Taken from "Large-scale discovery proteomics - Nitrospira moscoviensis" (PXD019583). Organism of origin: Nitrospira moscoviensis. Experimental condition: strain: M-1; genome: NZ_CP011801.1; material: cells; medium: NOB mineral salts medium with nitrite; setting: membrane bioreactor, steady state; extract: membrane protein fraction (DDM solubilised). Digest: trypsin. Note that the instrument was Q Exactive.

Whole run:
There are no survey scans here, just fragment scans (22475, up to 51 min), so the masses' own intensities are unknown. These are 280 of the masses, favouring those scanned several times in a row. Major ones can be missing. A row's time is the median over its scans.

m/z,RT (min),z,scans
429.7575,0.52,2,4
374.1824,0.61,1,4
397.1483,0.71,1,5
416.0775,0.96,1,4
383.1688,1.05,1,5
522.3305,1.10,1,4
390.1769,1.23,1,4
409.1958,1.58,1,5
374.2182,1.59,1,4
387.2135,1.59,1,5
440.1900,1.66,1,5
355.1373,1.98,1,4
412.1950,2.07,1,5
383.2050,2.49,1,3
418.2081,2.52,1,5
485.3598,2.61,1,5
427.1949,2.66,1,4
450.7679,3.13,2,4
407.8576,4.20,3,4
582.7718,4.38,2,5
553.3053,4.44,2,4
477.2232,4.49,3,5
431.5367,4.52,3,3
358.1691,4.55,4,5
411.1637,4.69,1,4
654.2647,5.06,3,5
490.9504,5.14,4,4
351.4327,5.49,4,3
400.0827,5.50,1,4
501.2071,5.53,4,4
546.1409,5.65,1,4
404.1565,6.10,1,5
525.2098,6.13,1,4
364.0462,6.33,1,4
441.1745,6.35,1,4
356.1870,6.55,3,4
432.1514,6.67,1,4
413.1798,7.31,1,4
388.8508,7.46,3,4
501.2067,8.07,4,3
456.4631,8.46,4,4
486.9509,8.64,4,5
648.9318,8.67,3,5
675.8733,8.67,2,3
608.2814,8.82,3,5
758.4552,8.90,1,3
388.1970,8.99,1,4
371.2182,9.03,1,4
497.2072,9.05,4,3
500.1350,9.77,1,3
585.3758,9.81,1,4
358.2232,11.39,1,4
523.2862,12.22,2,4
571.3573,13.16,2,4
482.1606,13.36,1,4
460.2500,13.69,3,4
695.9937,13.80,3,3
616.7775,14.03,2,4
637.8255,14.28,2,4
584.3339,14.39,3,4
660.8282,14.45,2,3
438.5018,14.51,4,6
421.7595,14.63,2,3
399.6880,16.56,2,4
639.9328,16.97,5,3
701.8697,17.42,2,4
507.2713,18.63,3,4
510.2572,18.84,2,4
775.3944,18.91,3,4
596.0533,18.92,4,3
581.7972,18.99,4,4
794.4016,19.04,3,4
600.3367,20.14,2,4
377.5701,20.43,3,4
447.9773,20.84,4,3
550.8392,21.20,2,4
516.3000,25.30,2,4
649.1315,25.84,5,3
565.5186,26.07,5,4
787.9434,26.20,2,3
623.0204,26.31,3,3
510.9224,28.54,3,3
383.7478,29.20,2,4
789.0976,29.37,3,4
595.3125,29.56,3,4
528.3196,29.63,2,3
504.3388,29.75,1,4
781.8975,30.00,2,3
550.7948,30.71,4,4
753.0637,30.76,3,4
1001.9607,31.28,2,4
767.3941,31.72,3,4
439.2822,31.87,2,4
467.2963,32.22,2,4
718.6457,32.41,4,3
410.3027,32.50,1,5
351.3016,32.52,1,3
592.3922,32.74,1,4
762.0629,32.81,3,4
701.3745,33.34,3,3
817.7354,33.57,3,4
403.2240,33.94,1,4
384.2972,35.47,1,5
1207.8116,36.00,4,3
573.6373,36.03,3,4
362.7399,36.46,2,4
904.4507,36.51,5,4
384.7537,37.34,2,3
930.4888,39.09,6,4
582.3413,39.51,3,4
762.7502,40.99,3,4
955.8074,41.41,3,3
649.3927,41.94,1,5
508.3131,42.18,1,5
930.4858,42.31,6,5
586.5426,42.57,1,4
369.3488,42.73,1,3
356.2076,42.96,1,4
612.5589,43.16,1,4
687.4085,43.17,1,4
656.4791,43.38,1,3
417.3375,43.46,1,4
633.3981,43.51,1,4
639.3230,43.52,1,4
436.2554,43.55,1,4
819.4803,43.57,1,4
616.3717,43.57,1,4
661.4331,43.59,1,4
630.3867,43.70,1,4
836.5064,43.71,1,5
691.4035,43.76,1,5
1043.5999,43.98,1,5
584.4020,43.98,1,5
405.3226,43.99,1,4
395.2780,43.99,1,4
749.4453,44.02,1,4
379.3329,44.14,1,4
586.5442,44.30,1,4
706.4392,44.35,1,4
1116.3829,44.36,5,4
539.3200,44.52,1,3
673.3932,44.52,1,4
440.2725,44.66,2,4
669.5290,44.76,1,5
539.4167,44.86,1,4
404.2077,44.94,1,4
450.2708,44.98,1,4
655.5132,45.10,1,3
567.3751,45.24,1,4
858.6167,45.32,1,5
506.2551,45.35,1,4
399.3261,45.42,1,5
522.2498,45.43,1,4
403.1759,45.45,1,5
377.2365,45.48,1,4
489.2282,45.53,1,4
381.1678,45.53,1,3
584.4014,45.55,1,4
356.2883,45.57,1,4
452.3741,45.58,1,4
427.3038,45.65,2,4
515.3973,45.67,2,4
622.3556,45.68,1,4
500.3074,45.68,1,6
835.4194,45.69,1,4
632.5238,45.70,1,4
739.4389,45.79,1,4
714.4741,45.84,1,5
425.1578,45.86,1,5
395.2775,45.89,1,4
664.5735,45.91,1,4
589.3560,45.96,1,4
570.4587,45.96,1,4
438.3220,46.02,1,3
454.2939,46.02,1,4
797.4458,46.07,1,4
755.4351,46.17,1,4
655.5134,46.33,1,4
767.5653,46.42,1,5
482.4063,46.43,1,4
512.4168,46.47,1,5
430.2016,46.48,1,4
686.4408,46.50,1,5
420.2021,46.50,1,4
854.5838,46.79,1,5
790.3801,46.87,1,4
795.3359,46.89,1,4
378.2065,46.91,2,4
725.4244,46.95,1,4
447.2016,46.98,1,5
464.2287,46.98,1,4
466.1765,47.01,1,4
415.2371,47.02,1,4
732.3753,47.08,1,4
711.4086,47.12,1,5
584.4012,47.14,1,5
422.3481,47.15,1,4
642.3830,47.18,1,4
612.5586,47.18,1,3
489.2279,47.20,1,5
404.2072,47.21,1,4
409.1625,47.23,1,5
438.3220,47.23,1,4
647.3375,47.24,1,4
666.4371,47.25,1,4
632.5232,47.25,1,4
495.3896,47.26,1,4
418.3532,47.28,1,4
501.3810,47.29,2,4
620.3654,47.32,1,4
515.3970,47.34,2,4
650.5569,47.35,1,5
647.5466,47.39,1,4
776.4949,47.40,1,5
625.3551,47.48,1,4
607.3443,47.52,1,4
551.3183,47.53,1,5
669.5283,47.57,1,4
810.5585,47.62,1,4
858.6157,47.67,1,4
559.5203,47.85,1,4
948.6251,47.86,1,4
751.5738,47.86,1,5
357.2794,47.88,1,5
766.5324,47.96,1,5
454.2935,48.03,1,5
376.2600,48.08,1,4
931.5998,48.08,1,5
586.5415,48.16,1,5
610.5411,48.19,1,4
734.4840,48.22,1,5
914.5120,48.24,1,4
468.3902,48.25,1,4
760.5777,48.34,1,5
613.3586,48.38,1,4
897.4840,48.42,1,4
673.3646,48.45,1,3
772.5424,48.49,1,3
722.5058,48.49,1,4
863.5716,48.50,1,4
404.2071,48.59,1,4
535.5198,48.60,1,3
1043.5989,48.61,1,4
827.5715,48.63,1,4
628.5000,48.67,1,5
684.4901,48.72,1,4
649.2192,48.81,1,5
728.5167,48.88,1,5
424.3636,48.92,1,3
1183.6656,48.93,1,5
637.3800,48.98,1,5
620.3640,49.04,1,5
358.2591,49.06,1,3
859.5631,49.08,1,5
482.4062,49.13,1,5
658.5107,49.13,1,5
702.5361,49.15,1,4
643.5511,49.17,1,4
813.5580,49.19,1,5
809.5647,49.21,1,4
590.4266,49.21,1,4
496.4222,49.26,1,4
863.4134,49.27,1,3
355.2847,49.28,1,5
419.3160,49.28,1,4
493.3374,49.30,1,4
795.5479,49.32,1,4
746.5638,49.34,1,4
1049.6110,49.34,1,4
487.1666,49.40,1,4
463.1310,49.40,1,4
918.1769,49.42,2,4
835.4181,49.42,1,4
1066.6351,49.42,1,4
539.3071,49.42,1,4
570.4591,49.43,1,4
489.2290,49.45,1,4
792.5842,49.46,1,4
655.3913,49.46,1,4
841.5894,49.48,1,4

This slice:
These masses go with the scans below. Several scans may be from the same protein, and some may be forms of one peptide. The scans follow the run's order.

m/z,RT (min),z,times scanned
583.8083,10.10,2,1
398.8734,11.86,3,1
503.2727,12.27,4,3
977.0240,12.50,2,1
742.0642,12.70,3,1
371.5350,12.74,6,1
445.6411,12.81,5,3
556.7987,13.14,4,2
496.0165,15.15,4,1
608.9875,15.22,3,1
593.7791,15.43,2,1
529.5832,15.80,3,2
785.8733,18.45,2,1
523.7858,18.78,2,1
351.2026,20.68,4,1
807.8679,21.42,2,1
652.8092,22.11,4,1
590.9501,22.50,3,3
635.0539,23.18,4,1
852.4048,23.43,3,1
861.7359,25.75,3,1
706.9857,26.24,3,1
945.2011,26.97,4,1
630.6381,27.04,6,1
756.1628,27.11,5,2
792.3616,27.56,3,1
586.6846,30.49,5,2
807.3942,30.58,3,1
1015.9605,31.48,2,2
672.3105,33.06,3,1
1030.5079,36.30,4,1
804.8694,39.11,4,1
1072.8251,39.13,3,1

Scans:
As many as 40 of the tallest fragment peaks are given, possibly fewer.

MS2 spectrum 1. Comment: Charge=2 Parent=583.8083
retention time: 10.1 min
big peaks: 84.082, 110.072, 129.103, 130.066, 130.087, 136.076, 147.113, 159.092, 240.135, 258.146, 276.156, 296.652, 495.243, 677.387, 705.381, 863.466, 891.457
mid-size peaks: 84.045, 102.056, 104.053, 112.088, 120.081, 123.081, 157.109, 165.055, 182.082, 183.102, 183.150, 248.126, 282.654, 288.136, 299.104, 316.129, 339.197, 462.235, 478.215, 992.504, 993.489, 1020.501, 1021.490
Assignment: RHSNPLWEK
Reliability: 99%
Lower-ranked matches: -
Source protein: Putative Nitrite oxidoreductase, alpha subunit (NITMOv2_4538, A0A0K2GJY5)
Identified fragments:
mz,ion
84.045,imm. E-H2O
84.082,imm. K-NH3
102.056,imm. E
110.072,imm. H
112.088,imm. R-NH3
129.103,y1-H2O
130.087,y1-NH3
147.113,y1
159.092,imm. W
248.126,b4 2+
258.146,y2-H2O
276.156,y2
288.136,b5-NH3 2+
296.652,b5 2+
316.129,int WE
462.235,y3
478.215,b4-NH3
495.243,b4
677.387,a6
705.381,b6
863.466,a7
891.457,b7
992.504,y8-H2O
993.489,y8-NH3
1020.501,b8

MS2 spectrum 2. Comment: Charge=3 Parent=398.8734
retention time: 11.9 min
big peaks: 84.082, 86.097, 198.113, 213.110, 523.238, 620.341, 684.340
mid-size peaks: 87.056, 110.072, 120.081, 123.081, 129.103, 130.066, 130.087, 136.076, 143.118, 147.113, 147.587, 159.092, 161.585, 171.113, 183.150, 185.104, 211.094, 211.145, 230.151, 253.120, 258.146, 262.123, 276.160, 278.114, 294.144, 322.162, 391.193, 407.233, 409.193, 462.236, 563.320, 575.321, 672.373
Against scan 1, the neutral mass is about 28.00 Da heavier. Recurring here: that scan's y1 and y3. Moved by the same mass, divided by the ion's charge: scan 1's b4 to 523.238, b4 2+ to 262.123.
Assignment: [+27.9949]-RHSNPLWEK
Reliability: 90%
Lower-ranked matches: -
Source protein: Putative Nitrite oxidoreductase, alpha subunit (NITMOv2_4538, A0A0K2GJY5)
Identified fragments:
mz,ion
84.082,imm. K-NH3
86.097,imm. L/I
87.056,imm. N
110.072,imm. H
129.103,y1-H2O
130.087,y1-NH3
147.113,y1
159.092,imm. W
161.585,b2 2+
183.150,int PL-CO
185.104,b1
211.145,int PL
253.120,b4-H2O 2+
258.146,y2-H2O
262.123,b4 2+
322.162,b2
409.193,b3
462.236,y3
523.238,b4
575.321,y4
672.373,y5

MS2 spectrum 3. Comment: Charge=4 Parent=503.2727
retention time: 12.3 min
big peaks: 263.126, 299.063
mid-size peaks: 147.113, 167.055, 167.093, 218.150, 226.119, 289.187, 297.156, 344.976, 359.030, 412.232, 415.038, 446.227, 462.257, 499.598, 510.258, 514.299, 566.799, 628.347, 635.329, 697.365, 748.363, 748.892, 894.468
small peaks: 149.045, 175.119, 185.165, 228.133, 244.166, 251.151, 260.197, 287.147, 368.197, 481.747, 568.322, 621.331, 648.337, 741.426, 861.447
Assignment: RTPGVGEH[+57.0215]QLHINPQAAK
Reliability: 85%
Lower-ranked matches: -
Source protein: Putative Nitrite oxidoreductase, alpha subunit (NITMOv2_4538, A0A0K2GJY5)
Identified fragments:
mz,ion
147.113,y1
218.150,y2
289.187,y3
297.156,int PQA
368.197,int PQAA
412.232,b4
446.227,b8 2+
499.598,b13 3+
510.258,b9 2+
514.299,y5
566.799,b10 2+
568.322,b6
628.347,y6
635.329,b11 2+
697.365,b7
741.426,y7
748.892,b13 2+
861.447,b15 2+

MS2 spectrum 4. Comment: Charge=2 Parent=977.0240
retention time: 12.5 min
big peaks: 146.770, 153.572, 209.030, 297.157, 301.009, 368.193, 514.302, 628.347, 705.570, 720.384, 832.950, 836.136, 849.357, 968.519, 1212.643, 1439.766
Relative to scan 3, this peptide measures about 57.03 Da lighter. Recurring here: scan 3's y5 and y6. Moved by the same mass, divided by the ion's charge: scan 3's b13 2+ to 720.384, b15 2+ to 832.950.
Assignment: RTPGVGEHQLHINPQAAK
Reliability: 60%
Lower-ranked matches: -
Source protein: Putative Nitrite oxidoreductase, alpha subunit (NITMOv2_4538, A0A0K2GJY5), if the peptide is right
Identified fragments:
mz,ion
297.157,int PQA
368.193,int PQAA
514.302,y5
628.347,y6
720.384,b13 2+
832.950,b15 2+
968.519,parent-NH3 2+
1212.643,b11
1439.766,b13

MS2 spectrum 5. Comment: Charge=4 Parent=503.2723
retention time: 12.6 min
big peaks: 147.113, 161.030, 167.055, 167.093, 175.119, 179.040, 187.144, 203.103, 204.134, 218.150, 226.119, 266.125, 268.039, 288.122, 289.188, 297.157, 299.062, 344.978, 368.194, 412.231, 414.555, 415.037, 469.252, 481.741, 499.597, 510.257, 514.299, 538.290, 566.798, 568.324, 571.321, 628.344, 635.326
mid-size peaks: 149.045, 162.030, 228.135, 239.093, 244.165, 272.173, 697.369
Assignment: RTPGVGEH[+57.0215]QLHINPQAAK
Reliability: 35%
Lower-ranked matches: RTPGVGEHQLH[+57.0215]INPQAAK (confidence 25%); [+57.0215]-RTPGVGEHQLHINPQAAK (confidence 10%)
Same sequence; the site is what is uncertain.
Source protein: Putative Nitrite oxidoreductase, alpha subunit (NITMOv2_4538, A0A0K2GJY5), if the peptide is right
Identified fragments (top candidate):
mz,ion
147.113,y1
218.150,y2
289.188,y3
297.157,int PQA
368.194,int PQAA
412.231,b4
499.597,b13 3+
510.257,b9 2+
514.299,y5
566.798,b10 2+
568.324,b6
628.344,y6
635.326,b11 2+
697.369,b7

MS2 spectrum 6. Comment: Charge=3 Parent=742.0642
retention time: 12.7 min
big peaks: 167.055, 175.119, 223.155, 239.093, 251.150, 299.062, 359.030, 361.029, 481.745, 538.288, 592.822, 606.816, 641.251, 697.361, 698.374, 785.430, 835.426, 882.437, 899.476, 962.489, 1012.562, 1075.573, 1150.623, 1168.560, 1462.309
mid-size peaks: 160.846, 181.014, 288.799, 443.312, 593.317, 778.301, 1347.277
Assignment: RTPGVGEHQLHINPQAAKDR
Reliability: 90%
Lower-ranked matches: -
Source protein: Putative Nitrite oxidoreductase, alpha subunit (NITMOv2_4538, A0A0K2GJY5)
Identified fragments:
mz,ion
175.119,y1
223.155,int LH-CO
251.150,int LH
481.745,b9 2+
538.288,b10 2+
606.816,b11 2+
697.361,b7
785.430,y7
882.437,y8-NH3
899.476,y8
962.489,b9
1012.562,y9
1075.573,b10

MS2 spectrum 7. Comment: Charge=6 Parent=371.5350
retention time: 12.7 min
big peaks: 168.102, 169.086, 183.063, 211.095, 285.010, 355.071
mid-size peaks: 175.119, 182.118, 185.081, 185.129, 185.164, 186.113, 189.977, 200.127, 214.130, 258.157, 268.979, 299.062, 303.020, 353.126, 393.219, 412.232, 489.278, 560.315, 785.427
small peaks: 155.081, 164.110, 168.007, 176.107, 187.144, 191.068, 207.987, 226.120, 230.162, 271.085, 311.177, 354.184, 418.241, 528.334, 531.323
Assignment: RTPGVGEHQLHINPQAAKDR
Reliability: 90%
Lower-ranked matches: -
Source protein: Putative Nitrite oxidoreductase, alpha subunit (NITMOv2_4538, A0A0K2GJY5)
Identified fragments:
mz,ion
175.119,y1
230.162,a2
258.157,b2
393.219,y7 2+
412.232,b4
418.241,y3
489.278,y4
560.315,y5
785.427,y7

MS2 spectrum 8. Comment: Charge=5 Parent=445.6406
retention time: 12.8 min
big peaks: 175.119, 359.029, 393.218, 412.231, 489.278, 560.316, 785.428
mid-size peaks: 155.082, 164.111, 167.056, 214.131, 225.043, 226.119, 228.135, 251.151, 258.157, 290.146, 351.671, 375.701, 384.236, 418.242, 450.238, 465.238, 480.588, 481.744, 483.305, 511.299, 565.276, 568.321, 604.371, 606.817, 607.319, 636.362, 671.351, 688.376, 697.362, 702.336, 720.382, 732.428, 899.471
Same neutral mass as scan 7, at another charge and at about the same time. Recurring here: that scan's b2, b4, y1, y3, y4, y5, y7 and y7 2+.
Assignment: RTPGVGEHQLHINPQAAKDR
Reliability: 99%
Lower-ranked matches: -
Source protein: Putative Nitrite oxidoreductase, alpha subunit (NITMOv2_4538, A0A0K2GJY5)
Identified fragments:
mz,ion
155.082,int PG
175.119,y1
226.119,int PQ
228.135,int IN
251.151,int LH
258.157,b2
290.146,y2
384.236,a4
393.218,y7 2+
412.231,b4
418.242,y3
450.238,y8 2+
480.588,b13 3+
481.744,b9 2+
483.305,a5
489.278,y4
511.299,b5
560.316,y5
568.321,b6
606.817,b11 2+
607.319,b11 2+ isotope
671.351,y6-NH3
688.376,y6
697.362,b7
720.382,b13 2+
785.428,y7
899.471,y8

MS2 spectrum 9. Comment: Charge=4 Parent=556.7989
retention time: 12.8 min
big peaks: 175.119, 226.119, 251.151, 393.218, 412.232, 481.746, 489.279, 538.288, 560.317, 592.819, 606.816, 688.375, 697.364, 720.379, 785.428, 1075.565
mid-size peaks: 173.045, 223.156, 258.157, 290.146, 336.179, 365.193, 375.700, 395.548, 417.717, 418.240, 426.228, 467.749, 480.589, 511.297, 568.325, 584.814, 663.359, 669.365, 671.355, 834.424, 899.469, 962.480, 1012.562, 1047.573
Same neutral mass as scan 8, at another charge and at about the same time. Recurring here: that scan's y2, y3, y4, y5, y6, y7, y7 2+ and y8.
Assignment: RTPGVGEHQLHINPQAAKDR
Reliability: 99%
Lower-ranked matches: -
Source protein: Putative Nitrite oxidoreductase, alpha subunit (NITMOv2_4538, A0A0K2GJY5)
Identified fragments:
mz,ion
175.119,y1
223.156,int LH-CO
226.119,int PQ
251.151,int LH
258.157,b2
290.146,y2
336.179,y6-NH3 2+
365.193,int HIN
393.218,y7 2+
412.232,b4
417.717,b8 2+
418.240,y3
480.589,b13 3+
481.746,b9 2+
489.279,y4
511.297,b5
538.288,b10 2+
560.317,y5
568.325,b6
606.816,b11 2+
663.359,b12 2+
669.365,a7
671.355,y6-NH3
688.375,y6
697.364,b7
720.379,b13 2+
785.428,y7
834.424,b8
899.469,y8
962.480,b9
1012.562,y9
1047.573,a10
1075.565,b10

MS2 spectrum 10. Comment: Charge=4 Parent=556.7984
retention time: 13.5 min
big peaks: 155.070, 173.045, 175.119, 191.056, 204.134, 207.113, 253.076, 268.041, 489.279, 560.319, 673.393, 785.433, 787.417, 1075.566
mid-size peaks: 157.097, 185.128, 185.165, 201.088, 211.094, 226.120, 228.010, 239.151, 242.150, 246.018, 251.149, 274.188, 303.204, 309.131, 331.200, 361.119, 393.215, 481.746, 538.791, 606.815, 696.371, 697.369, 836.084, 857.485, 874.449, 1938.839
Same neutral mass as scan 7, in a different charge state. Recurring here: scan 7's y1, y4, y5, y7 and y7 2+.
Assignment: RTPGVGEHQLHINPQAAKDR
Reliability: 90%
Lower-ranked matches: -
Source protein: Putative Nitrite oxidoreductase, alpha subunit (NITMOv2_4538, A0A0K2GJY5)
Identified fragments:
mz,ion
175.119,y1
393.215,y7 2+
481.746,b9 2+
489.279,y4
560.319,y5
606.815,b11 2+
697.369,b7
785.433,y7
1075.566,b10

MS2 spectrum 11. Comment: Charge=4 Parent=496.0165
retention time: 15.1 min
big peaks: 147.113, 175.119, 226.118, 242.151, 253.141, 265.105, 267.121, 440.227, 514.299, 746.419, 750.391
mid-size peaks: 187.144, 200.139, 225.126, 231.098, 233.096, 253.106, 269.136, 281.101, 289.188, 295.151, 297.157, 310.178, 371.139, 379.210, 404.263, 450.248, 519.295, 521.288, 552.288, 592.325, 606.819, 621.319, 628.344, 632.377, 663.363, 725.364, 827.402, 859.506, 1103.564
Assignment: [+27.9949]-RTPGVGEHQLHINPQAAK
Reliability: 40%
Lower-ranked matches: -
Source protein: Putative Nitrite oxidoreductase, alpha subunit (NITMOv2_4538, A0A0K2GJY5), if the peptide is right
Identified fragments:
mz,ion
147.113,y1
200.139,y2-H2O
289.188,y3
297.157,int PQA
379.210,int HQL
440.227,b4
514.299,y5
521.288,b5-H2O
552.288,b10 2+
628.344,y6
725.364,b7
1103.564,b10

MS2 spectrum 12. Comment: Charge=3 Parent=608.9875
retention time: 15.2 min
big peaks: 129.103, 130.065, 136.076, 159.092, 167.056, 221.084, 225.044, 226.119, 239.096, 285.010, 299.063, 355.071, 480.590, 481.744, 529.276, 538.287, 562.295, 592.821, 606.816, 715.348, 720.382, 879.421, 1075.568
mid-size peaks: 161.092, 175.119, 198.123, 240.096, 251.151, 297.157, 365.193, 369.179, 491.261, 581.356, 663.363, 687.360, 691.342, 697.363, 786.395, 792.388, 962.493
Against scan 10, this peptide measures about 399.22 Da lighter. Shared peaks include scan 10's b7, b9 2+, b10 and b11 2+. Shifted by that mass: that scan's y5 to 161.092 (y2 here).
Assignment: RTPGVGEHQLHINPQAA
Reliability: 90%
Lower-ranked matches: -
Source protein: Putative Nitrite oxidoreductase, alpha subunit (NITMOv2_4538, A0A0K2GJY5)
Identified fragments:
mz,ion
161.092,y2
297.157,int PQA
365.193,int HIN
369.179,y4-NH3
481.744,b9 2+
529.276,b10-H2O 2+
538.287,b10 2+
606.816,b11 2+
663.363,b12 2+
697.363,b7
720.382,b13 2+
962.493,b9
1075.568,b10

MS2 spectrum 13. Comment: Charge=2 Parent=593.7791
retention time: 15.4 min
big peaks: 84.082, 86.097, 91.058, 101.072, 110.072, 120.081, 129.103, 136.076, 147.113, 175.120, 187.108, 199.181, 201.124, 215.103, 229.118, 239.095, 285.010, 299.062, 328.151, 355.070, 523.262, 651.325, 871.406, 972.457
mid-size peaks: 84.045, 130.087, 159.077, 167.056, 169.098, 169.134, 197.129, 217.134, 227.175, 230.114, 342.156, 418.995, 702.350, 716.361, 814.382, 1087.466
Assignment: VDTGYQSNFR
Reliability: 99%
Lower-ranked matches: -
Source protein: Putative Nitrite oxidoreductase, alpha subunit (NITMOv2_4538, A0A0K2GJY5)
Identified fragments:
mz,ion
84.045,imm. Q-NH3
101.072,imm. Q
120.081,imm. F
136.076,imm. Y
175.120,y1
187.108,a2
215.103,b2
523.262,y4
651.325,y5
814.382,y6
871.406,y7
972.457,y8
1087.466,y9

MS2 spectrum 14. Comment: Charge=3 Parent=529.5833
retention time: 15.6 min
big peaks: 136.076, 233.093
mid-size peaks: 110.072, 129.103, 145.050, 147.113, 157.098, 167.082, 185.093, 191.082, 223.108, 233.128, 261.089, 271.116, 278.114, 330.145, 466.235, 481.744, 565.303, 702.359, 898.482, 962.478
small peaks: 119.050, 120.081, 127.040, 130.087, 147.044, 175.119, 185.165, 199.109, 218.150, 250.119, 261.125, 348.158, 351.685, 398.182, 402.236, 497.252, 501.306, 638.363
Assignment: YNPSYPYHVTM[+15.9949]AK
Reliability: 99%
Lower-ranked matches: -
Source protein: Putative Nitrite oxidoreductase, alpha subunit (NITMOv2_4538, A0A0K2GJY5)
Identified fragments:
mz,ion
110.072,imm. H
129.103,y1-H2O
130.087,y1-NH3
136.076,imm. Y
147.113,y1
157.098,int PS-CO
167.082,int PS-H2O
185.093,int PS
218.150,y2
233.128,int YP-CO
250.119,a2
261.089,b2-NH3
261.125,int YP
278.114,b2
348.158,y3-NH3
351.685,y6 2+
398.182,int PYH
402.236,y4-CH4SO
466.235,y4
481.744,y8 2+
497.252,int PYHV
501.306,y5-CH4SO
565.303,y5
638.363,y6-CH4SO
702.359,y6
898.482,y8-CH4SO
962.478,y8

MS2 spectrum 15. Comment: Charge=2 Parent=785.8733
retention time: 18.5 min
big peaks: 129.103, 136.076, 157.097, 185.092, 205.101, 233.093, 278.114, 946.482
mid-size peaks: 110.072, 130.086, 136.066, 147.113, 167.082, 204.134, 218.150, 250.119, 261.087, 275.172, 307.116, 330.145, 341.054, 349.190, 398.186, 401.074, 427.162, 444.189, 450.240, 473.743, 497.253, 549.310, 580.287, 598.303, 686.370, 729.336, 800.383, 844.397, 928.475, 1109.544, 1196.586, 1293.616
Against scan 14, the neutral mass is about 16.00 Da lighter. Shared peaks include that scan's b2, y1 and y2. Shifted by that mass, divided by the ion's charge: that scan's y4 to 450.240, y5 to 549.310, y6 to 686.370, y8 to 946.482, y8 2+ to 473.743.
Assignment: YNPSYPYHVTMAK
Reliability: 99%
Lower-ranked matches: -
Source protein: Putative Nitrite oxidoreductase, alpha subunit (NITMOv2_4538, A0A0K2GJY5)
Identified fragments:
mz,ion
110.072,imm. H
129.103,y1-H2O
130.086,y1-NH3
136.076,imm. Y
147.113,y1
157.097,int PS-CO
167.082,int PS-H2O
185.092,int PS
205.101,int TM-CO
218.150,y2
233.093,int TM
250.119,a2
261.087,b2-NH3
278.114,b2
349.190,y3
398.186,int PYH
444.189,b4-H2O
450.240,y4
473.743,y8 2+
497.253,int PYHV
549.310,y5
598.303,int PYHVT
686.370,y6
729.336,int PYHVTM
928.475,y8-H2O
946.482,y8
1109.544,y9
1196.586,y10
1293.616,y11

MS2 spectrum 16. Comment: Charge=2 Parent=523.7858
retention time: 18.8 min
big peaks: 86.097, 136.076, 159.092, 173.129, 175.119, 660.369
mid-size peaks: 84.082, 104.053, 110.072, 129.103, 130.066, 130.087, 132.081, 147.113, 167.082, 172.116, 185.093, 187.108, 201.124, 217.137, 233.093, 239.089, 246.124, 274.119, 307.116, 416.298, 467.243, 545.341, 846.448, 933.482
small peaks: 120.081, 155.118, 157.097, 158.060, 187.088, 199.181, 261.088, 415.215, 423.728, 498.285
Assignment: LSWDEIKR
Reliability: 99%
Lower-ranked matches: -
Source protein: Putative Nitrite oxidoreductase, alpha subunit (NITMOv2_4538, A0A0K2GJY5)
Identified fragments:
mz,ion
84.082,imm. K-NH3
86.097,imm. L/I
159.092,imm. W
173.129,a2
175.119,y1
201.124,b2
246.124,int SW-CO
274.119,int SW
415.215,y6-NH3 2+
416.298,y3
423.728,y6 2+
467.243,y7 2+
545.341,y4
660.369,y5
846.448,y6
933.482,y7

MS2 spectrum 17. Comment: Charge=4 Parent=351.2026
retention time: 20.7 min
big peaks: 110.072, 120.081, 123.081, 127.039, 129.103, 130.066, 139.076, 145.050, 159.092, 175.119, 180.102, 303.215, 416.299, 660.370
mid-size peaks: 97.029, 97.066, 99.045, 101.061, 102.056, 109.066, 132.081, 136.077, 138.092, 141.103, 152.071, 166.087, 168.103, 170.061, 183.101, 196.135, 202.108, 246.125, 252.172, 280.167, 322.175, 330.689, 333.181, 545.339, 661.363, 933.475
Against scan 16, the neutral mass is about 355.22 Da heavier. The peaks in common include that scan's y1, y3, y4, y5 and y7.
Assignment: NIKLSWDEIKR
Reliability: 99%
Lower-ranked matches: -
Source protein: Putative Nitrite oxidoreductase, alpha subunit (NITMOv2_4538, A0A0K2GJY5)
Identified fragments:
mz,ion
102.056,imm. E
159.092,imm. W
175.119,y1
303.215,y2
322.175,y5-NH3 2+
330.689,y5 2+
416.299,y3
545.339,y4
660.370,y5
933.475,y7

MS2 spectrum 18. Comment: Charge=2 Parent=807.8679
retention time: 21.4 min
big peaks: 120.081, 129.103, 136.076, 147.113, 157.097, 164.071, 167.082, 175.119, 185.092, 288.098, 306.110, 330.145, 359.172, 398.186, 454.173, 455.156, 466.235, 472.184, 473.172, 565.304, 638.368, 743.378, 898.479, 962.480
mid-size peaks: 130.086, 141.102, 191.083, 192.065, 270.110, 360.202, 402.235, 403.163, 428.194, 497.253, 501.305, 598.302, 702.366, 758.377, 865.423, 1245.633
Relative to scan 14, the neutral mass is about 27.99 Da heavier. The peaks in common include scan 14's y1, y4, y5, y6 and y8. Moved by the same mass: that scan's b2 to 306.110.
Assignment: [+27.9949]-YNPSYPYHVTM[+15.9949]AK
Reliability: 90%
Lower-ranked matches: -
Source protein: Putative Nitrite oxidoreductase, alpha subunit (NITMOv2_4538, A0A0K2GJY5)
Identified fragments:
mz,ion
129.103,y1-H2O
130.086,y1-NH3
136.076,imm. Y
147.113,y1
157.097,int PS-CO
164.071,a1
167.082,int PS-H2O
185.092,int PS
192.065,b1
288.098,b2-H2O
306.110,b2
398.186,int PYH
402.235,y4-CH4SO
403.163,b3
466.235,y4
472.184,b4-H2O
473.172,b4-NH3
497.253,int PYHV
501.305,y5-CH4SO
565.304,y5
598.302,int PYHVT
638.368,y6-CH4SO
702.366,y6
865.423,y7
898.479,y8-CH4SO
962.480,y8
1245.633,y11-CH4SO

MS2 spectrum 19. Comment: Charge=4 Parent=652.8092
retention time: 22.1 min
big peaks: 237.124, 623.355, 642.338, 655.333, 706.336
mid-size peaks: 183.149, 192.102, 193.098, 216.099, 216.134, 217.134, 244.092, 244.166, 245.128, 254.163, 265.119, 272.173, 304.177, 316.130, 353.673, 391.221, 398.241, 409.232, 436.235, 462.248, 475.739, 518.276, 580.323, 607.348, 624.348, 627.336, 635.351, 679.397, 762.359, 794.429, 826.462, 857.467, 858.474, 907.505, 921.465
Assignment: TYPRHPFWEETNESKPM[+15.9949]WTR
Reliability: 90%
Lower-ranked matches: -
Source protein: Putative Nitrite oxidoreductase, alpha subunit (NITMOv2_4538, A0A0K2GJY5)
Identified fragments:
mz,ion
237.124,a2
265.119,b2
353.673,y5 2+
391.221,int PRH
462.248,y3
518.276,b4
627.336,a5
642.338,y5-CH4SO
655.333,b5
706.336,y5
857.467,y7-CH4SO
858.474,y7-CH4SO isotope
921.465,y7

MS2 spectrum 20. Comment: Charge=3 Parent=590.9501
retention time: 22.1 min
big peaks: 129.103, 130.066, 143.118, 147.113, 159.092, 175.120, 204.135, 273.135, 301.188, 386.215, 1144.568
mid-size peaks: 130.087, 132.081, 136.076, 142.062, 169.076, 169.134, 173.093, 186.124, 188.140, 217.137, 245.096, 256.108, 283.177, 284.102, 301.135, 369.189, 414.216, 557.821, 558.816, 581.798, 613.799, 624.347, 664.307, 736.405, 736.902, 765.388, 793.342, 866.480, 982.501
Assignment: NWLMPM[+15.9949]HQTDSLPGK
Reliability: 95%
Lower-ranked matches: -
Source protein: Putative Nitrite oxidoreductase, alpha subunit (NITMOv2_4538, A0A0K2GJY5)
Identified fragments:
mz,ion
129.103,y1-H2O
130.087,y1-NH3
147.113,y1
159.092,imm. W
186.124,y2-H2O
204.135,y2
245.096,int PM[+15.9949]
273.135,a2
283.177,y3-H2O
284.102,b2-NH3
301.135,b2
301.188,y3
386.215,a3
414.216,b3
581.798,y11-CH4SO 2+
613.799,y11 2+
982.501,y9

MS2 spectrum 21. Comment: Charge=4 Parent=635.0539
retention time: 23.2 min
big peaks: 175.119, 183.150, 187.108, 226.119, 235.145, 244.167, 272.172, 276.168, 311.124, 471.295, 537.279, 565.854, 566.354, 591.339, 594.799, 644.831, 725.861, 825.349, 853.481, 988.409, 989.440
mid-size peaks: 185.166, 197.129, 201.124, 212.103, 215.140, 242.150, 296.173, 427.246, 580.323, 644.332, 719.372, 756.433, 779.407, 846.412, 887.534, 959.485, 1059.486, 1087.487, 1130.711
Assignment: D[-18.0106]RGINDGDYVYVDGNPVDRPYR
Reliability: 15%
Lower-ranked matches: DRGINDGD[-18.0106]YVYVDGNPVDRPYR (confidence 10%); DRGIND[-18.0106]GDYVYVDGNPVDRPYR (confidence 10%)
Same sequence; the site is what is uncertain.
Source protein: Putative Nitrite oxidoreductase, alpha subunit (NITMOv2_4538, A0A0K2GJY5), if the peptide is right
Identified fragments (top candidate):
mz,ion
175.119,y1
296.173,y4 2+
537.279,y9 2+
591.339,y4
594.799,y10 2+
644.332,y11 2+
644.831,y11 2+ isotope
725.861,y12 2+
825.349,b8
988.409,b9
1059.486,a10
1087.487,b10

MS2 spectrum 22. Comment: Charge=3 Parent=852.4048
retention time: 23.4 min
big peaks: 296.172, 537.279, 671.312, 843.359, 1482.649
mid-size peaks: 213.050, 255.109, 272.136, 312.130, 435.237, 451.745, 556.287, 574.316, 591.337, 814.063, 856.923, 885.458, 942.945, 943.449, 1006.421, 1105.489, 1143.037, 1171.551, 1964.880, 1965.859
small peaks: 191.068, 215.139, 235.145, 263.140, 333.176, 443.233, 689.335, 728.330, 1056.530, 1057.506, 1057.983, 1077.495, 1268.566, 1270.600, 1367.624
Assignment: DRGINDGDYVYVDGNPVDRPYR
Reliability: 99%
Lower-ranked matches: -
Source protein: Putative Nitrite oxidoreductase, alpha subunit (NITMOv2_4538, A0A0K2GJY5)
Identified fragments:
mz,ion
235.145,int YV-CO
255.109,b2-NH3
263.140,int YV
272.136,b2
296.172,y4 2+
312.130,b3-NH3
435.237,y3
443.233,y7-NH3 2+
451.745,y7 2+
537.279,y9 2+
556.287,b5
574.316,y4-NH3
591.337,y4
671.312,b6
689.335,y5-NH3
728.330,b7
814.063,y21 3+
843.359,b8
856.923,y14 2+
885.458,y7-NH3
942.945,y16 2+
943.449,y16 2+ isotope
1006.421,b9
1056.530,y9-NH3
1077.495,a10
1105.489,b10
1171.551,y10-NH3
1268.566,b11
1270.600,y11-NH3
1367.624,b12
1482.649,b13
1964.880,b18

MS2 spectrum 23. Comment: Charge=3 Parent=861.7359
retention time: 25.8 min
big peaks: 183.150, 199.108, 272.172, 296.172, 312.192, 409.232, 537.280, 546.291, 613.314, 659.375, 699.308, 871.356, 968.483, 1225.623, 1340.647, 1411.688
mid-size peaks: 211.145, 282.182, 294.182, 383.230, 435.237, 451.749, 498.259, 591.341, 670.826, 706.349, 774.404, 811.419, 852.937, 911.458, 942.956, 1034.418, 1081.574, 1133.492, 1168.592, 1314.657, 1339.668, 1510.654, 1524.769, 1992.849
Assignment: [+27.9949]-DRGINDGDYVYVDGNPVDRPYR
Reliability: 35%
Lower-ranked matches: -
Source protein: Putative Nitrite oxidoreductase, alpha subunit (NITMOv2_4538, A0A0K2GJY5), if the peptide is right
Identified fragments:
mz,ion
296.172,y4 2+
435.237,y3
451.749,y7 2+
537.280,y9 2+
591.341,y4
699.308,b6
871.356,b8
942.956,y16 2+
1034.418,b9
1133.492,b10
1510.654,b13
1992.849,b18

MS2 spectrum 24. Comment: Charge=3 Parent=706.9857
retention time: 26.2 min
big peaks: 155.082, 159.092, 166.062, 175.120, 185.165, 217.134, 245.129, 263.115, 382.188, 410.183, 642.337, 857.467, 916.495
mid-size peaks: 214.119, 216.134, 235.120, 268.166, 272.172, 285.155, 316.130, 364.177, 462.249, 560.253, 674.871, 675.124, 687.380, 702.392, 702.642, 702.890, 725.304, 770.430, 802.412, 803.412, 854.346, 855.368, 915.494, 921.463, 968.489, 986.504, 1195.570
Compared with scan 19, the neutral mass is about 489.27 Da lighter. Shared peaks include that scan's y3 and y7. Moved by the same mass: that scan's b5 to 166.062 (b1 here).
Assignment: [+27.9949]-HPFWEETNESKPM[+15.9949]WTR
Reliability: 85%
Lower-ranked matches: -
Source protein: Putative Nitrite oxidoreductase, alpha subunit (NITMOv2_4538, A0A0K2GJY5)
Identified fragments:
mz,ion
159.092,imm. W
166.062,b1
175.120,y1
235.120,a2
263.115,b2
382.188,a3
410.183,b3
462.249,y3
560.253,int PFWE
642.337,y5-CH4SO
725.304,b5
770.430,y6-CH4SO
854.346,b6
857.467,y7-CH4SO
921.463,y7
986.504,y8-CH4SO

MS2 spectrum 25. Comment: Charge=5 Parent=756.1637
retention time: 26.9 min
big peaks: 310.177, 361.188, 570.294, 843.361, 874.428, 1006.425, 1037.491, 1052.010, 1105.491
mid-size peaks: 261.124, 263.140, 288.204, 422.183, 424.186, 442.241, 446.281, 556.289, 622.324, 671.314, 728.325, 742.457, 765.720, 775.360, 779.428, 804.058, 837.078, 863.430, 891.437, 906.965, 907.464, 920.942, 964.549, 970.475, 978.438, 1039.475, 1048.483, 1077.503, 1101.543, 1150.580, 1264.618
Against scan 22, the neutral mass is about 1221.59 Da heavier. The peaks in common include that scan's b5, b6, b7, b8, b9 and b10. Shifted by that mass, divided by the ion's charge: scan 22's y4 2+ to 906.965 (y14 2+ here).
Assignment: DRGINDGDYVYVDGNPVDRPYRGWKPSDPYYK
Reliability: 90%
Lower-ranked matches: -
Source protein: Putative Nitrite oxidoreductase, alpha subunit (NITMOv2_4538, A0A0K2GJY5)
Identified fragments:
mz,ion
261.124,int PY
263.140,int YV
310.177,y2
422.183,b8 2+
424.186,int PYY
442.241,b4
556.289,b5
570.294,y4
671.314,b6
728.325,b7
765.720,y19 3+
804.058,y20 3+
837.078,y21 3+
843.361,b8
891.437,y22 3+
906.965,y14 2+
907.464,y14 2+ isotope
1006.425,b9
1077.503,a10
1105.491,b10
Another precursor seems to contribute: FVNIYVNEEDIR, 2+, precursor 755.88. Ions: y2 288.204, b3 361.188, y6 775.360, y7 874.428, y8 1037.491, y9 1150.580, y10 1264.618

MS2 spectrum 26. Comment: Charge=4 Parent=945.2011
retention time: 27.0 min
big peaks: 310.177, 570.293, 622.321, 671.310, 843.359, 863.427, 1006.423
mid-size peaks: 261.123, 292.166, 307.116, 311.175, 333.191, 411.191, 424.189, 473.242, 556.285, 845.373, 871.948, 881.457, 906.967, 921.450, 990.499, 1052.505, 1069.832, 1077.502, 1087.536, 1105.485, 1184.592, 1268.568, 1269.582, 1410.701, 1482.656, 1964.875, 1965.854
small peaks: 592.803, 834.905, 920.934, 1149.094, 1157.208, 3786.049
Assignment: DRGINDGDYVYVDGNPVDRPYRGWKPSDPYYK isolated at M+1
Reliability: 70%
Lower-ranked matches: DRGINDGDYVYVDGN[+0.9840]PVDRPYRGWKPSDPYYK (confidence 20%)
Deamidation and a 13C precursor both add about 1 Da.
Source protein: Putative Nitrite oxidoreductase, alpha subunit (NITMOv2_4538, A0A0K2GJY5)
Identified fragments (top candidate):
mz,ion
261.123,int PY
292.166,y2-H2O
310.177,y2
424.189,int PYY
473.242,y3
556.285,b5
570.293,y4
671.310,b6
843.359,b8
906.967,y14 2+
1006.423,b9
1069.832,b28 3+
1077.502,a10
1105.485,b10
1268.568,b11
1269.582,b11 isotope
1482.656,b13
1964.875,b18

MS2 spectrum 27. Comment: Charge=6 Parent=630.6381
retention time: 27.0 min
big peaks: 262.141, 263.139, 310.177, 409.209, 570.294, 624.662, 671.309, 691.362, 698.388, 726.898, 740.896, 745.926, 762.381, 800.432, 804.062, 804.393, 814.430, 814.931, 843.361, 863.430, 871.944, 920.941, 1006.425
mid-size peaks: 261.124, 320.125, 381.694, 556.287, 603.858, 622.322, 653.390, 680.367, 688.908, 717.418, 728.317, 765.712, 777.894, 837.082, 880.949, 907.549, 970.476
Assignment: DRGINDGDYVYVDGNPVDRPYRGWKPSDPYYK isolated at M+2
Reliability: 85%
Lower-ranked matches: -
Source protein: Putative Nitrite oxidoreductase, alpha subunit (NITMOv2_4538, A0A0K2GJY5)
Identified fragments:
mz,ion
310.177,y2
556.287,b5
570.294,y4
671.309,b6
765.712,y19 3+
804.062,y20 3+
804.393,y20 3+ isotope
837.082,y21 3+
843.361,b8
1006.425,b9

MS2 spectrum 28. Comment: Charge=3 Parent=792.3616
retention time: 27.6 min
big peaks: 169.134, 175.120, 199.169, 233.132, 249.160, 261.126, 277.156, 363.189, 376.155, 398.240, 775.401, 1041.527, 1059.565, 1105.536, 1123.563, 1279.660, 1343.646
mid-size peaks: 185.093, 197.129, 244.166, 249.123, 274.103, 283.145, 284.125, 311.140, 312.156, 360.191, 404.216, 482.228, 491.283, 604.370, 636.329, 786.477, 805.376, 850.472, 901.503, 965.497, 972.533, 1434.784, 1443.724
Assignment: M[+15.9949]LDASSTFYGYSADVM[+15.9949]LKSEK
Reliability: 90%
Lower-ranked matches: -
Source protein: Putative Nitrite oxidoreductase, alpha subunit (NITMOv2_4538, A0A0K2GJY5)
Identified fragments:
mz,ion
197.129,b2-CH4SO
233.132,a2
261.126,b2
274.103,int DAS
312.156,b3-CH4SO
363.189,y3
376.155,b3
491.283,y4
604.370,y5
786.477,y7-CH4SO
805.376,b8-CH4SO
850.472,y7
901.503,y8-CH4SO
965.497,y8
972.533,y9-CH4SO
1059.565,y10-CH4SO
1123.563,y10
1279.660,y12-CH4SO
1343.646,y12

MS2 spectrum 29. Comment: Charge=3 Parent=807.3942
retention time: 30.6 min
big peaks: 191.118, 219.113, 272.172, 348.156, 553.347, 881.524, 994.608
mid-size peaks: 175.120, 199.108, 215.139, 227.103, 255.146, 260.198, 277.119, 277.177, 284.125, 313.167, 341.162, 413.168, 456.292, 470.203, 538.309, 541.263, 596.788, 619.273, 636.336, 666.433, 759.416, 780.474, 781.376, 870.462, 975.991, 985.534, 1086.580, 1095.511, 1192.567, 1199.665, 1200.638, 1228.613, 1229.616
Assignment: GPWEPVRTGFTPGQENEFMIK
Reliability: 90%
Lower-ranked matches: -
Source protein: Putative Nitrite oxidoreductase, alpha subunit (NITMOv2_4538, A0A0K2GJY5)
Identified fragments:
mz,ion
260.198,y2
313.167,a3
341.162,b3
470.203,b4
538.309,y4
596.788,y10 2+
975.991,y17 2+
1095.511,y9
1192.567,y10
1228.613,b11
1229.616,b11 isotope

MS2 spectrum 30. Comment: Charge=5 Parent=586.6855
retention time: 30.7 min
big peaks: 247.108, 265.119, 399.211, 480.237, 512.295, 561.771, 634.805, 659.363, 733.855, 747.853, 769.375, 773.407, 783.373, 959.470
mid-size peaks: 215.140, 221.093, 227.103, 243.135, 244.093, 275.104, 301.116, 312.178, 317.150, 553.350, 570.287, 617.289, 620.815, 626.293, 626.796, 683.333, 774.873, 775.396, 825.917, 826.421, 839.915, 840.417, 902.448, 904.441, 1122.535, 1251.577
Assignment: SGRYENYRIEPEAIEYGENFISHR
Reliability: 99%
Lower-ranked matches: -
Source protein: Putative Nitrite oxidoreductase, alpha subunit (NITMOv2_4538, A0A0K2GJY5)
Identified fragments:
mz,ion
215.140,int IE-CO
221.093,int YG
227.103,int EP
243.135,int IE
244.093,int EN
301.116,int GEN
312.178,y2
399.211,y3
480.237,y8 2+
512.295,y4
561.771,y9 2+
570.287,b9 2+
617.289,y10-H2O 2+
626.293,y10 2+
626.796,y10 2+ isotope
634.805,b10 2+
659.363,y5
683.333,b11 2+
747.853,b12 2+
773.407,y6
783.373,b13 2+
839.915,b14 2+
840.417,b14 2+ isotope
902.448,y7
904.441,b15 2+
959.470,y8
1122.535,y9
1251.577,y10

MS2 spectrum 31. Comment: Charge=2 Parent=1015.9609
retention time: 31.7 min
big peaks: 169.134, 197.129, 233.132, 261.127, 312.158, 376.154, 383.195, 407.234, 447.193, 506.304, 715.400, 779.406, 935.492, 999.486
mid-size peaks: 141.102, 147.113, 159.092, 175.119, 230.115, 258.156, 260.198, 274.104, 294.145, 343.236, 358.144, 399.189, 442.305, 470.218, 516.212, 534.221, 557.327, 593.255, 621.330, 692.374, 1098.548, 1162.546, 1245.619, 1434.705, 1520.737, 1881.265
Against scan 28, this peptide measures about 344.16 Da lighter. The peaks in common include that scan's b2 and b3. Shifted by that mass: that scan's y7 to 506.304 (y4 here), y8 to 621.330 (y5 here), y10 to 779.406 (y7 here), y12 to 999.486 (y9 here).
Assignment: M[+15.9949]LDASSTFYGYSADVM[+15.9949]LK
Reliability: 99%
Lower-ranked matches: -
Source protein: Putative Nitrite oxidoreductase, alpha subunit (NITMOv2_4538, A0A0K2GJY5)
Identified fragments:
mz,ion
147.113,y1
197.129,b2-CH4SO
233.132,a2
260.198,y2
261.127,b2
274.104,int DAS
312.158,b3-CH4SO
343.236,y3-CH4SO
358.144,b3-H2O
376.154,b3
383.195,b4-CH4SO
407.234,y3
442.305,y4-CH4SO
447.193,b4
506.304,y4
516.212,b5-H2O
534.221,b5
557.327,y5-CH4SO
621.330,y5
692.374,y6
715.400,y7-CH4SO
779.406,y7
935.492,y9-CH4SO
999.486,y9
1098.548,y10-CH4SO
1162.546,y10
1245.619,y11-CH4SO
1520.737,y14-CH4SO

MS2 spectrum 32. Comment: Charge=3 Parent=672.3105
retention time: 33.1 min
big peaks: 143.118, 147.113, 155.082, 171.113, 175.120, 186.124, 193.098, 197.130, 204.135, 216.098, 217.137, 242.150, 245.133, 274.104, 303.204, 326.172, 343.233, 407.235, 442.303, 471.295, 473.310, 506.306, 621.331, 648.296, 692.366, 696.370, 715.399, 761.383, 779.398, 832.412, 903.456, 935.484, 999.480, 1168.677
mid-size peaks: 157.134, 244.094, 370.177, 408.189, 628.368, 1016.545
Relative to scan 31, the neutral mass is about 16.00 Da lighter. Recurring here: scan 31's y1, y3, y4, y5, y6, y7 and y9. Shifted by that mass: that scan's b2 to 245.133.
Assignment: MLDASSTFYGYSADVM[+15.9949]LK
Reliability: 90%
Lower-ranked matches: -
Source protein: Putative Nitrite oxidoreductase, alpha subunit (NITMOv2_4538, A0A0K2GJY5)
Identified fragments:
mz,ion
147.113,y1
217.137,a2
245.133,b2
274.104,int DAS
343.233,y3-CH4SO
407.235,y3
442.303,y4-CH4SO
506.306,y4
621.331,y5
628.368,y6-CH4SO
692.366,y6
715.399,y7-CH4SO
761.383,y7-H2O
779.398,y7
935.484,y9-CH4SO
999.480,y9

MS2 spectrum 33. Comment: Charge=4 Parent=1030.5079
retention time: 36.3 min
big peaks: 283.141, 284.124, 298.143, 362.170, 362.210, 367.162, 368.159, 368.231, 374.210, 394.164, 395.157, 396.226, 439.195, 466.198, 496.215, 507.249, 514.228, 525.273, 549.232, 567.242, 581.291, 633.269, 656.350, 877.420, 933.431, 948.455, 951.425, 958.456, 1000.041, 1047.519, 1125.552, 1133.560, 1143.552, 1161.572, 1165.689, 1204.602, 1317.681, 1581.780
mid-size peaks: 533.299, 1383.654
Assignment: EGPEATPYLPNAIFTTNPFVRPD[-18.0106]DYGIPITAQHHDDK
Reliability: 15%
Lower-ranked matches: EGPEATPYLPNAIFTTNPFVRPDD[-18.0106]YGIPITAQHHDDK (confidence 15%)
Same sequence; the site is what is uncertain.
Source protein: Putative Nitrite oxidoreductase, alpha subunit (NITMOv2_4538, A0A0K2GJY5), if the peptide is right
Identified fragments (top candidate):
mz,ion
283.141,int PNA
284.124,b3
298.143,int PEA
362.170,int TPY
362.210,int IFT
374.210,int PYL
395.157,b4-H2O
396.226,int LPNA
466.198,b5-H2O
496.215,y4-H2O
514.228,y4
567.242,b6-H2O
581.291,y10 2+
633.269,y5-H2O
933.431,y8-H2O
951.425,y8
958.456,b9
1143.552,y10-H2O
1161.572,y10
1383.654,y24 2+

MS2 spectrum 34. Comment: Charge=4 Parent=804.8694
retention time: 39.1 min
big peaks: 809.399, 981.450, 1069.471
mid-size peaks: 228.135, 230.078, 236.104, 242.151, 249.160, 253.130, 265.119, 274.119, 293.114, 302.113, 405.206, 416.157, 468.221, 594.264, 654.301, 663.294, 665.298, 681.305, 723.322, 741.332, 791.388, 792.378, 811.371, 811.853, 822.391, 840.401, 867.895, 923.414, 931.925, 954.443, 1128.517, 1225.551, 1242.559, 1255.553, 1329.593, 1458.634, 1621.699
Assignment: VH[+15.9949]SQWSVNDWVQIYESNFGDPYRMDK
Reliability: 75%
Lower-ranked matches: -
Source protein: Putative Nitrite oxidoreductase, alpha subunit (NITMOv2_4538, A0A0K2GJY5), if the peptide is right
Identified fragments:
mz,ion
228.135,int VQ
230.078,int ND
242.151,int QI
253.130,b2
265.119,int YE-CO
274.119,int WS
293.114,int YE
302.113,int DW
405.206,y6 2+
416.157,int NDW
468.221,b4
654.301,b5
663.294,int PYRMD
665.298,y11 2+
723.322,b6-H2O
741.332,b6
791.388,y6-H2O
792.378,y6-NH3
809.399,y6
822.391,b7-H2O
840.401,b7
867.895,y14 2+
923.414,y15-NH3 2+
931.925,y15 2+
954.443,b8
981.450,y8
1069.471,b9
1128.517,y9
1242.559,y10
1255.553,b10
1329.593,y11
1458.634,y12
1621.699,y13

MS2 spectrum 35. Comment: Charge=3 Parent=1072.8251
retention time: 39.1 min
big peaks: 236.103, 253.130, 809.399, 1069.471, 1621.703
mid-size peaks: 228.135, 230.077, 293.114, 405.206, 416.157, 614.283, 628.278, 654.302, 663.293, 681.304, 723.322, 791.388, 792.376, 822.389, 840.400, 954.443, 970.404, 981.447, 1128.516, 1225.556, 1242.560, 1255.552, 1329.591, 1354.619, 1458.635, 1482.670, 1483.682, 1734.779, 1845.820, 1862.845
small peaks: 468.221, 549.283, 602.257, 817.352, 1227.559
Assignment: VH[+15.9949]SQWSVNDWVQIYESNFGDPYRMDK
Reliability: 75%
Lower-ranked matches: -
Source protein: Putative Nitrite oxidoreductase, alpha subunit (NITMOv2_4538, A0A0K2GJY5), if the peptide is right
Identified fragments:
mz,ion
228.135,int VQ
230.077,int ND
253.130,b2
293.114,int YE
405.206,y6 2+
416.157,int NDW
468.221,b4
549.283,y4
628.278,b10 2+
654.302,b5
663.293,int PYRMD
723.322,b6-H2O
791.388,y6-H2O
792.376,y6-NH3
809.399,y6
822.389,b7-H2O
840.400,b7
954.443,b8
981.447,y8
1069.471,b9
1128.516,y9
1227.559,a10
1242.560,y10
1255.552,b10
1329.591,y11
1354.619,b11
1458.635,y12
1482.670,b12
1483.682,b12 isotope
1621.703,y13
1734.779,y14
1845.820,y15-NH3
1862.845,y15

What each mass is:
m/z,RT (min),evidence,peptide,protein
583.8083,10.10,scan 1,RHSNPLWEK,"Putative Nitrite oxidoreductase, alpha subunit (A0A0K2GJY5)"
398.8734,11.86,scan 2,[+27.9949]-RHSNPLWEK,"Putative Nitrite oxidoreductase, alpha subunit (A0A0K2GJY5)"
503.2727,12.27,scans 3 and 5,RTPGVGEH[+57.0215]QLHINPQAAK,"Putative Nitrite oxidoreductase, alpha subunit (A0A0K2GJY5)"
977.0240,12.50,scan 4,RTPGVGEHQLHINPQAAK (uncertain),"Putative Nitrite oxidoreductase, alpha subunit (A0A0K2GJY5), if the peptide is right"
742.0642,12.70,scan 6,RTPGVGEHQLHINPQAAKDR,"Putative Nitrite oxidoreductase, alpha subunit (A0A0K2GJY5)"
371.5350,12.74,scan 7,RTPGVGEHQLHINPQAAKDR,"Putative Nitrite oxidoreductase, alpha subunit (A0A0K2GJY5)"
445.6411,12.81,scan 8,RTPGVGEHQLHINPQAAKDR,"Putative Nitrite oxidoreductase, alpha subunit (A0A0K2GJY5)"
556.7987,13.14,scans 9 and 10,RTPGVGEHQLHINPQAAKDR,"Putative Nitrite oxidoreductase, alpha subunit (A0A0K2GJY5)"
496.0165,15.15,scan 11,[+27.9949]-RTPGVGEHQLHINPQAAK (only a guess),"Putative Nitrite oxidoreductase, alpha subunit (A0A0K2GJY5), if the peptide is right"
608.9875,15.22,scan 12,RTPGVGEHQLHINPQAA,"Putative Nitrite oxidoreductase, alpha subunit (A0A0K2GJY5)"
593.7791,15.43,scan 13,VDTGYQSNFR,"Putative Nitrite oxidoreductase, alpha subunit (A0A0K2GJY5)"
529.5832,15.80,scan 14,YNPSYPYHVTM[+15.9949]AK,"Putative Nitrite oxidoreductase, alpha subunit (A0A0K2GJY5)"
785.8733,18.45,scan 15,YNPSYPYHVTMAK,"Putative Nitrite oxidoreductase, alpha subunit (A0A0K2GJY5)"
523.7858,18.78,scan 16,LSWDEIKR,"Putative Nitrite oxidoreductase, alpha subunit (A0A0K2GJY5)"
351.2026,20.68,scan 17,NIKLSWDEIKR,"Putative Nitrite oxidoreductase, alpha subunit (A0A0K2GJY5)"
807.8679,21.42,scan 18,[+27.9949]-YNPSYPYHVTM[+15.9949]AK,"Putative Nitrite oxidoreductase, alpha subunit (A0A0K2GJY5)"
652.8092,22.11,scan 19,TYPRHPFWEETNESKPM[+15.9949]WTR,"Putative Nitrite oxidoreductase, alpha subunit (A0A0K2GJY5)"
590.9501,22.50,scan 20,NWLMPM[+15.9949]HQTDSLPGK,"Putative Nitrite oxidoreductase, alpha subunit (A0A0K2GJY5)"
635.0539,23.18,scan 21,D[-18.0106]RGINDGDYVYVDGNPVDRPYR (only a guess),"Putative Nitrite oxidoreductase, alpha subunit (A0A0K2GJY5), if the peptide is right"
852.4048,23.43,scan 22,DRGINDGDYVYVDGNPVDRPYR,"Putative Nitrite oxidoreductase, alpha subunit (A0A0K2GJY5)"
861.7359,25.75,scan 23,[+27.9949]-DRGINDGDYVYVDGNPVDRPYR (only a guess),"Putative Nitrite oxidoreductase, alpha subunit (A0A0K2GJY5), if the peptide is right"
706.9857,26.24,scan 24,[+27.9949]-HPFWEETNESKPM[+15.9949]WTR,"Putative Nitrite oxidoreductase, alpha subunit (A0A0K2GJY5)"
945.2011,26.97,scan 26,DRGINDGDYVYVDGNPVDRPYRGWKPSDPYYK isolated at M+1 (uncertain),"Putative Nitrite oxidoreductase, alpha subunit (A0A0K2GJY5)"
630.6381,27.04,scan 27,DRGINDGDYVYVDGNPVDRPYRGWKPSDPYYK isolated at M+2,"Putative Nitrite oxidoreductase, alpha subunit (A0A0K2GJY5)"
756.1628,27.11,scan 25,DRGINDGDYVYVDGNPVDRPYRGWKPSDPYYK,"Putative Nitrite oxidoreductase, alpha subunit (A0A0K2GJY5)"
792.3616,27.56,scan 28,M[+15.9949]LDASSTFYGYSADVM[+15.9949]LKSEK,"Putative Nitrite oxidoreductase, alpha subunit (A0A0K2GJY5)"
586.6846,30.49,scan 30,SGRYENYRIEPEAIEYGENFISHR,"Putative Nitrite oxidoreductase, alpha subunit (A0A0K2GJY5)"
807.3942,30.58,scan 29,GPWEPVRTGFTPGQENEFMIK,"Putative Nitrite oxidoreductase, alpha subunit (A0A0K2GJY5)"
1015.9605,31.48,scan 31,M[+15.9949]LDASSTFYGYSADVM[+15.9949]LK,"Putative Nitrite oxidoreductase, alpha subunit (A0A0K2GJY5)"
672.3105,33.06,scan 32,MLDASSTFYGYSADVM[+15.9949]LK,"Putative Nitrite oxidoreductase, alpha subunit (A0A0K2GJY5)"
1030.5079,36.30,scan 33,EGPEATPYLPNAIFTTNPFVRPD[-18.0106]DYGIPITAQHHDDK (only a guess),"Putative Nitrite oxidoreductase, alpha subunit (A0A0K2GJY5), if the peptide is right"
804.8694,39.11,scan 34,VH[+15.9949]SQWSVNDWVQIYESNFGDPYRMDK (uncertain),"Putative Nitrite oxidoreductase, alpha subunit (A0A0K2GJY5), if the peptide is right"
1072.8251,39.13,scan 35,VH[+15.9949]SQWSVNDWVQIYESNFGDPYRMDK (uncertain),"Putative Nitrite oxidoreductase, alpha subunit (A0A0K2GJY5), if the peptide is right"

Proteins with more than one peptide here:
- Scans 1, 2, 3, 6, 7, 8, 9, 10, 12, 13, 14, 15, 16, 17, 18, 19, 20, 22, 24, 25, 26, 27, 28, 29, 30, 31 and 32: 17 peptides of Putative Nitrite oxidoreductase, alpha subunit (NITMOv2_4538, A0A0K2GJY5). These scans cover residues 773-793, 801-844, 885-903, 944-993, 1003-1015, 1040-1049, 1059-1073 and 1114-1134 of its 1145 residues. Scans 4, 5, 11, 21, 23, 33, 34 and 35 may belong here too.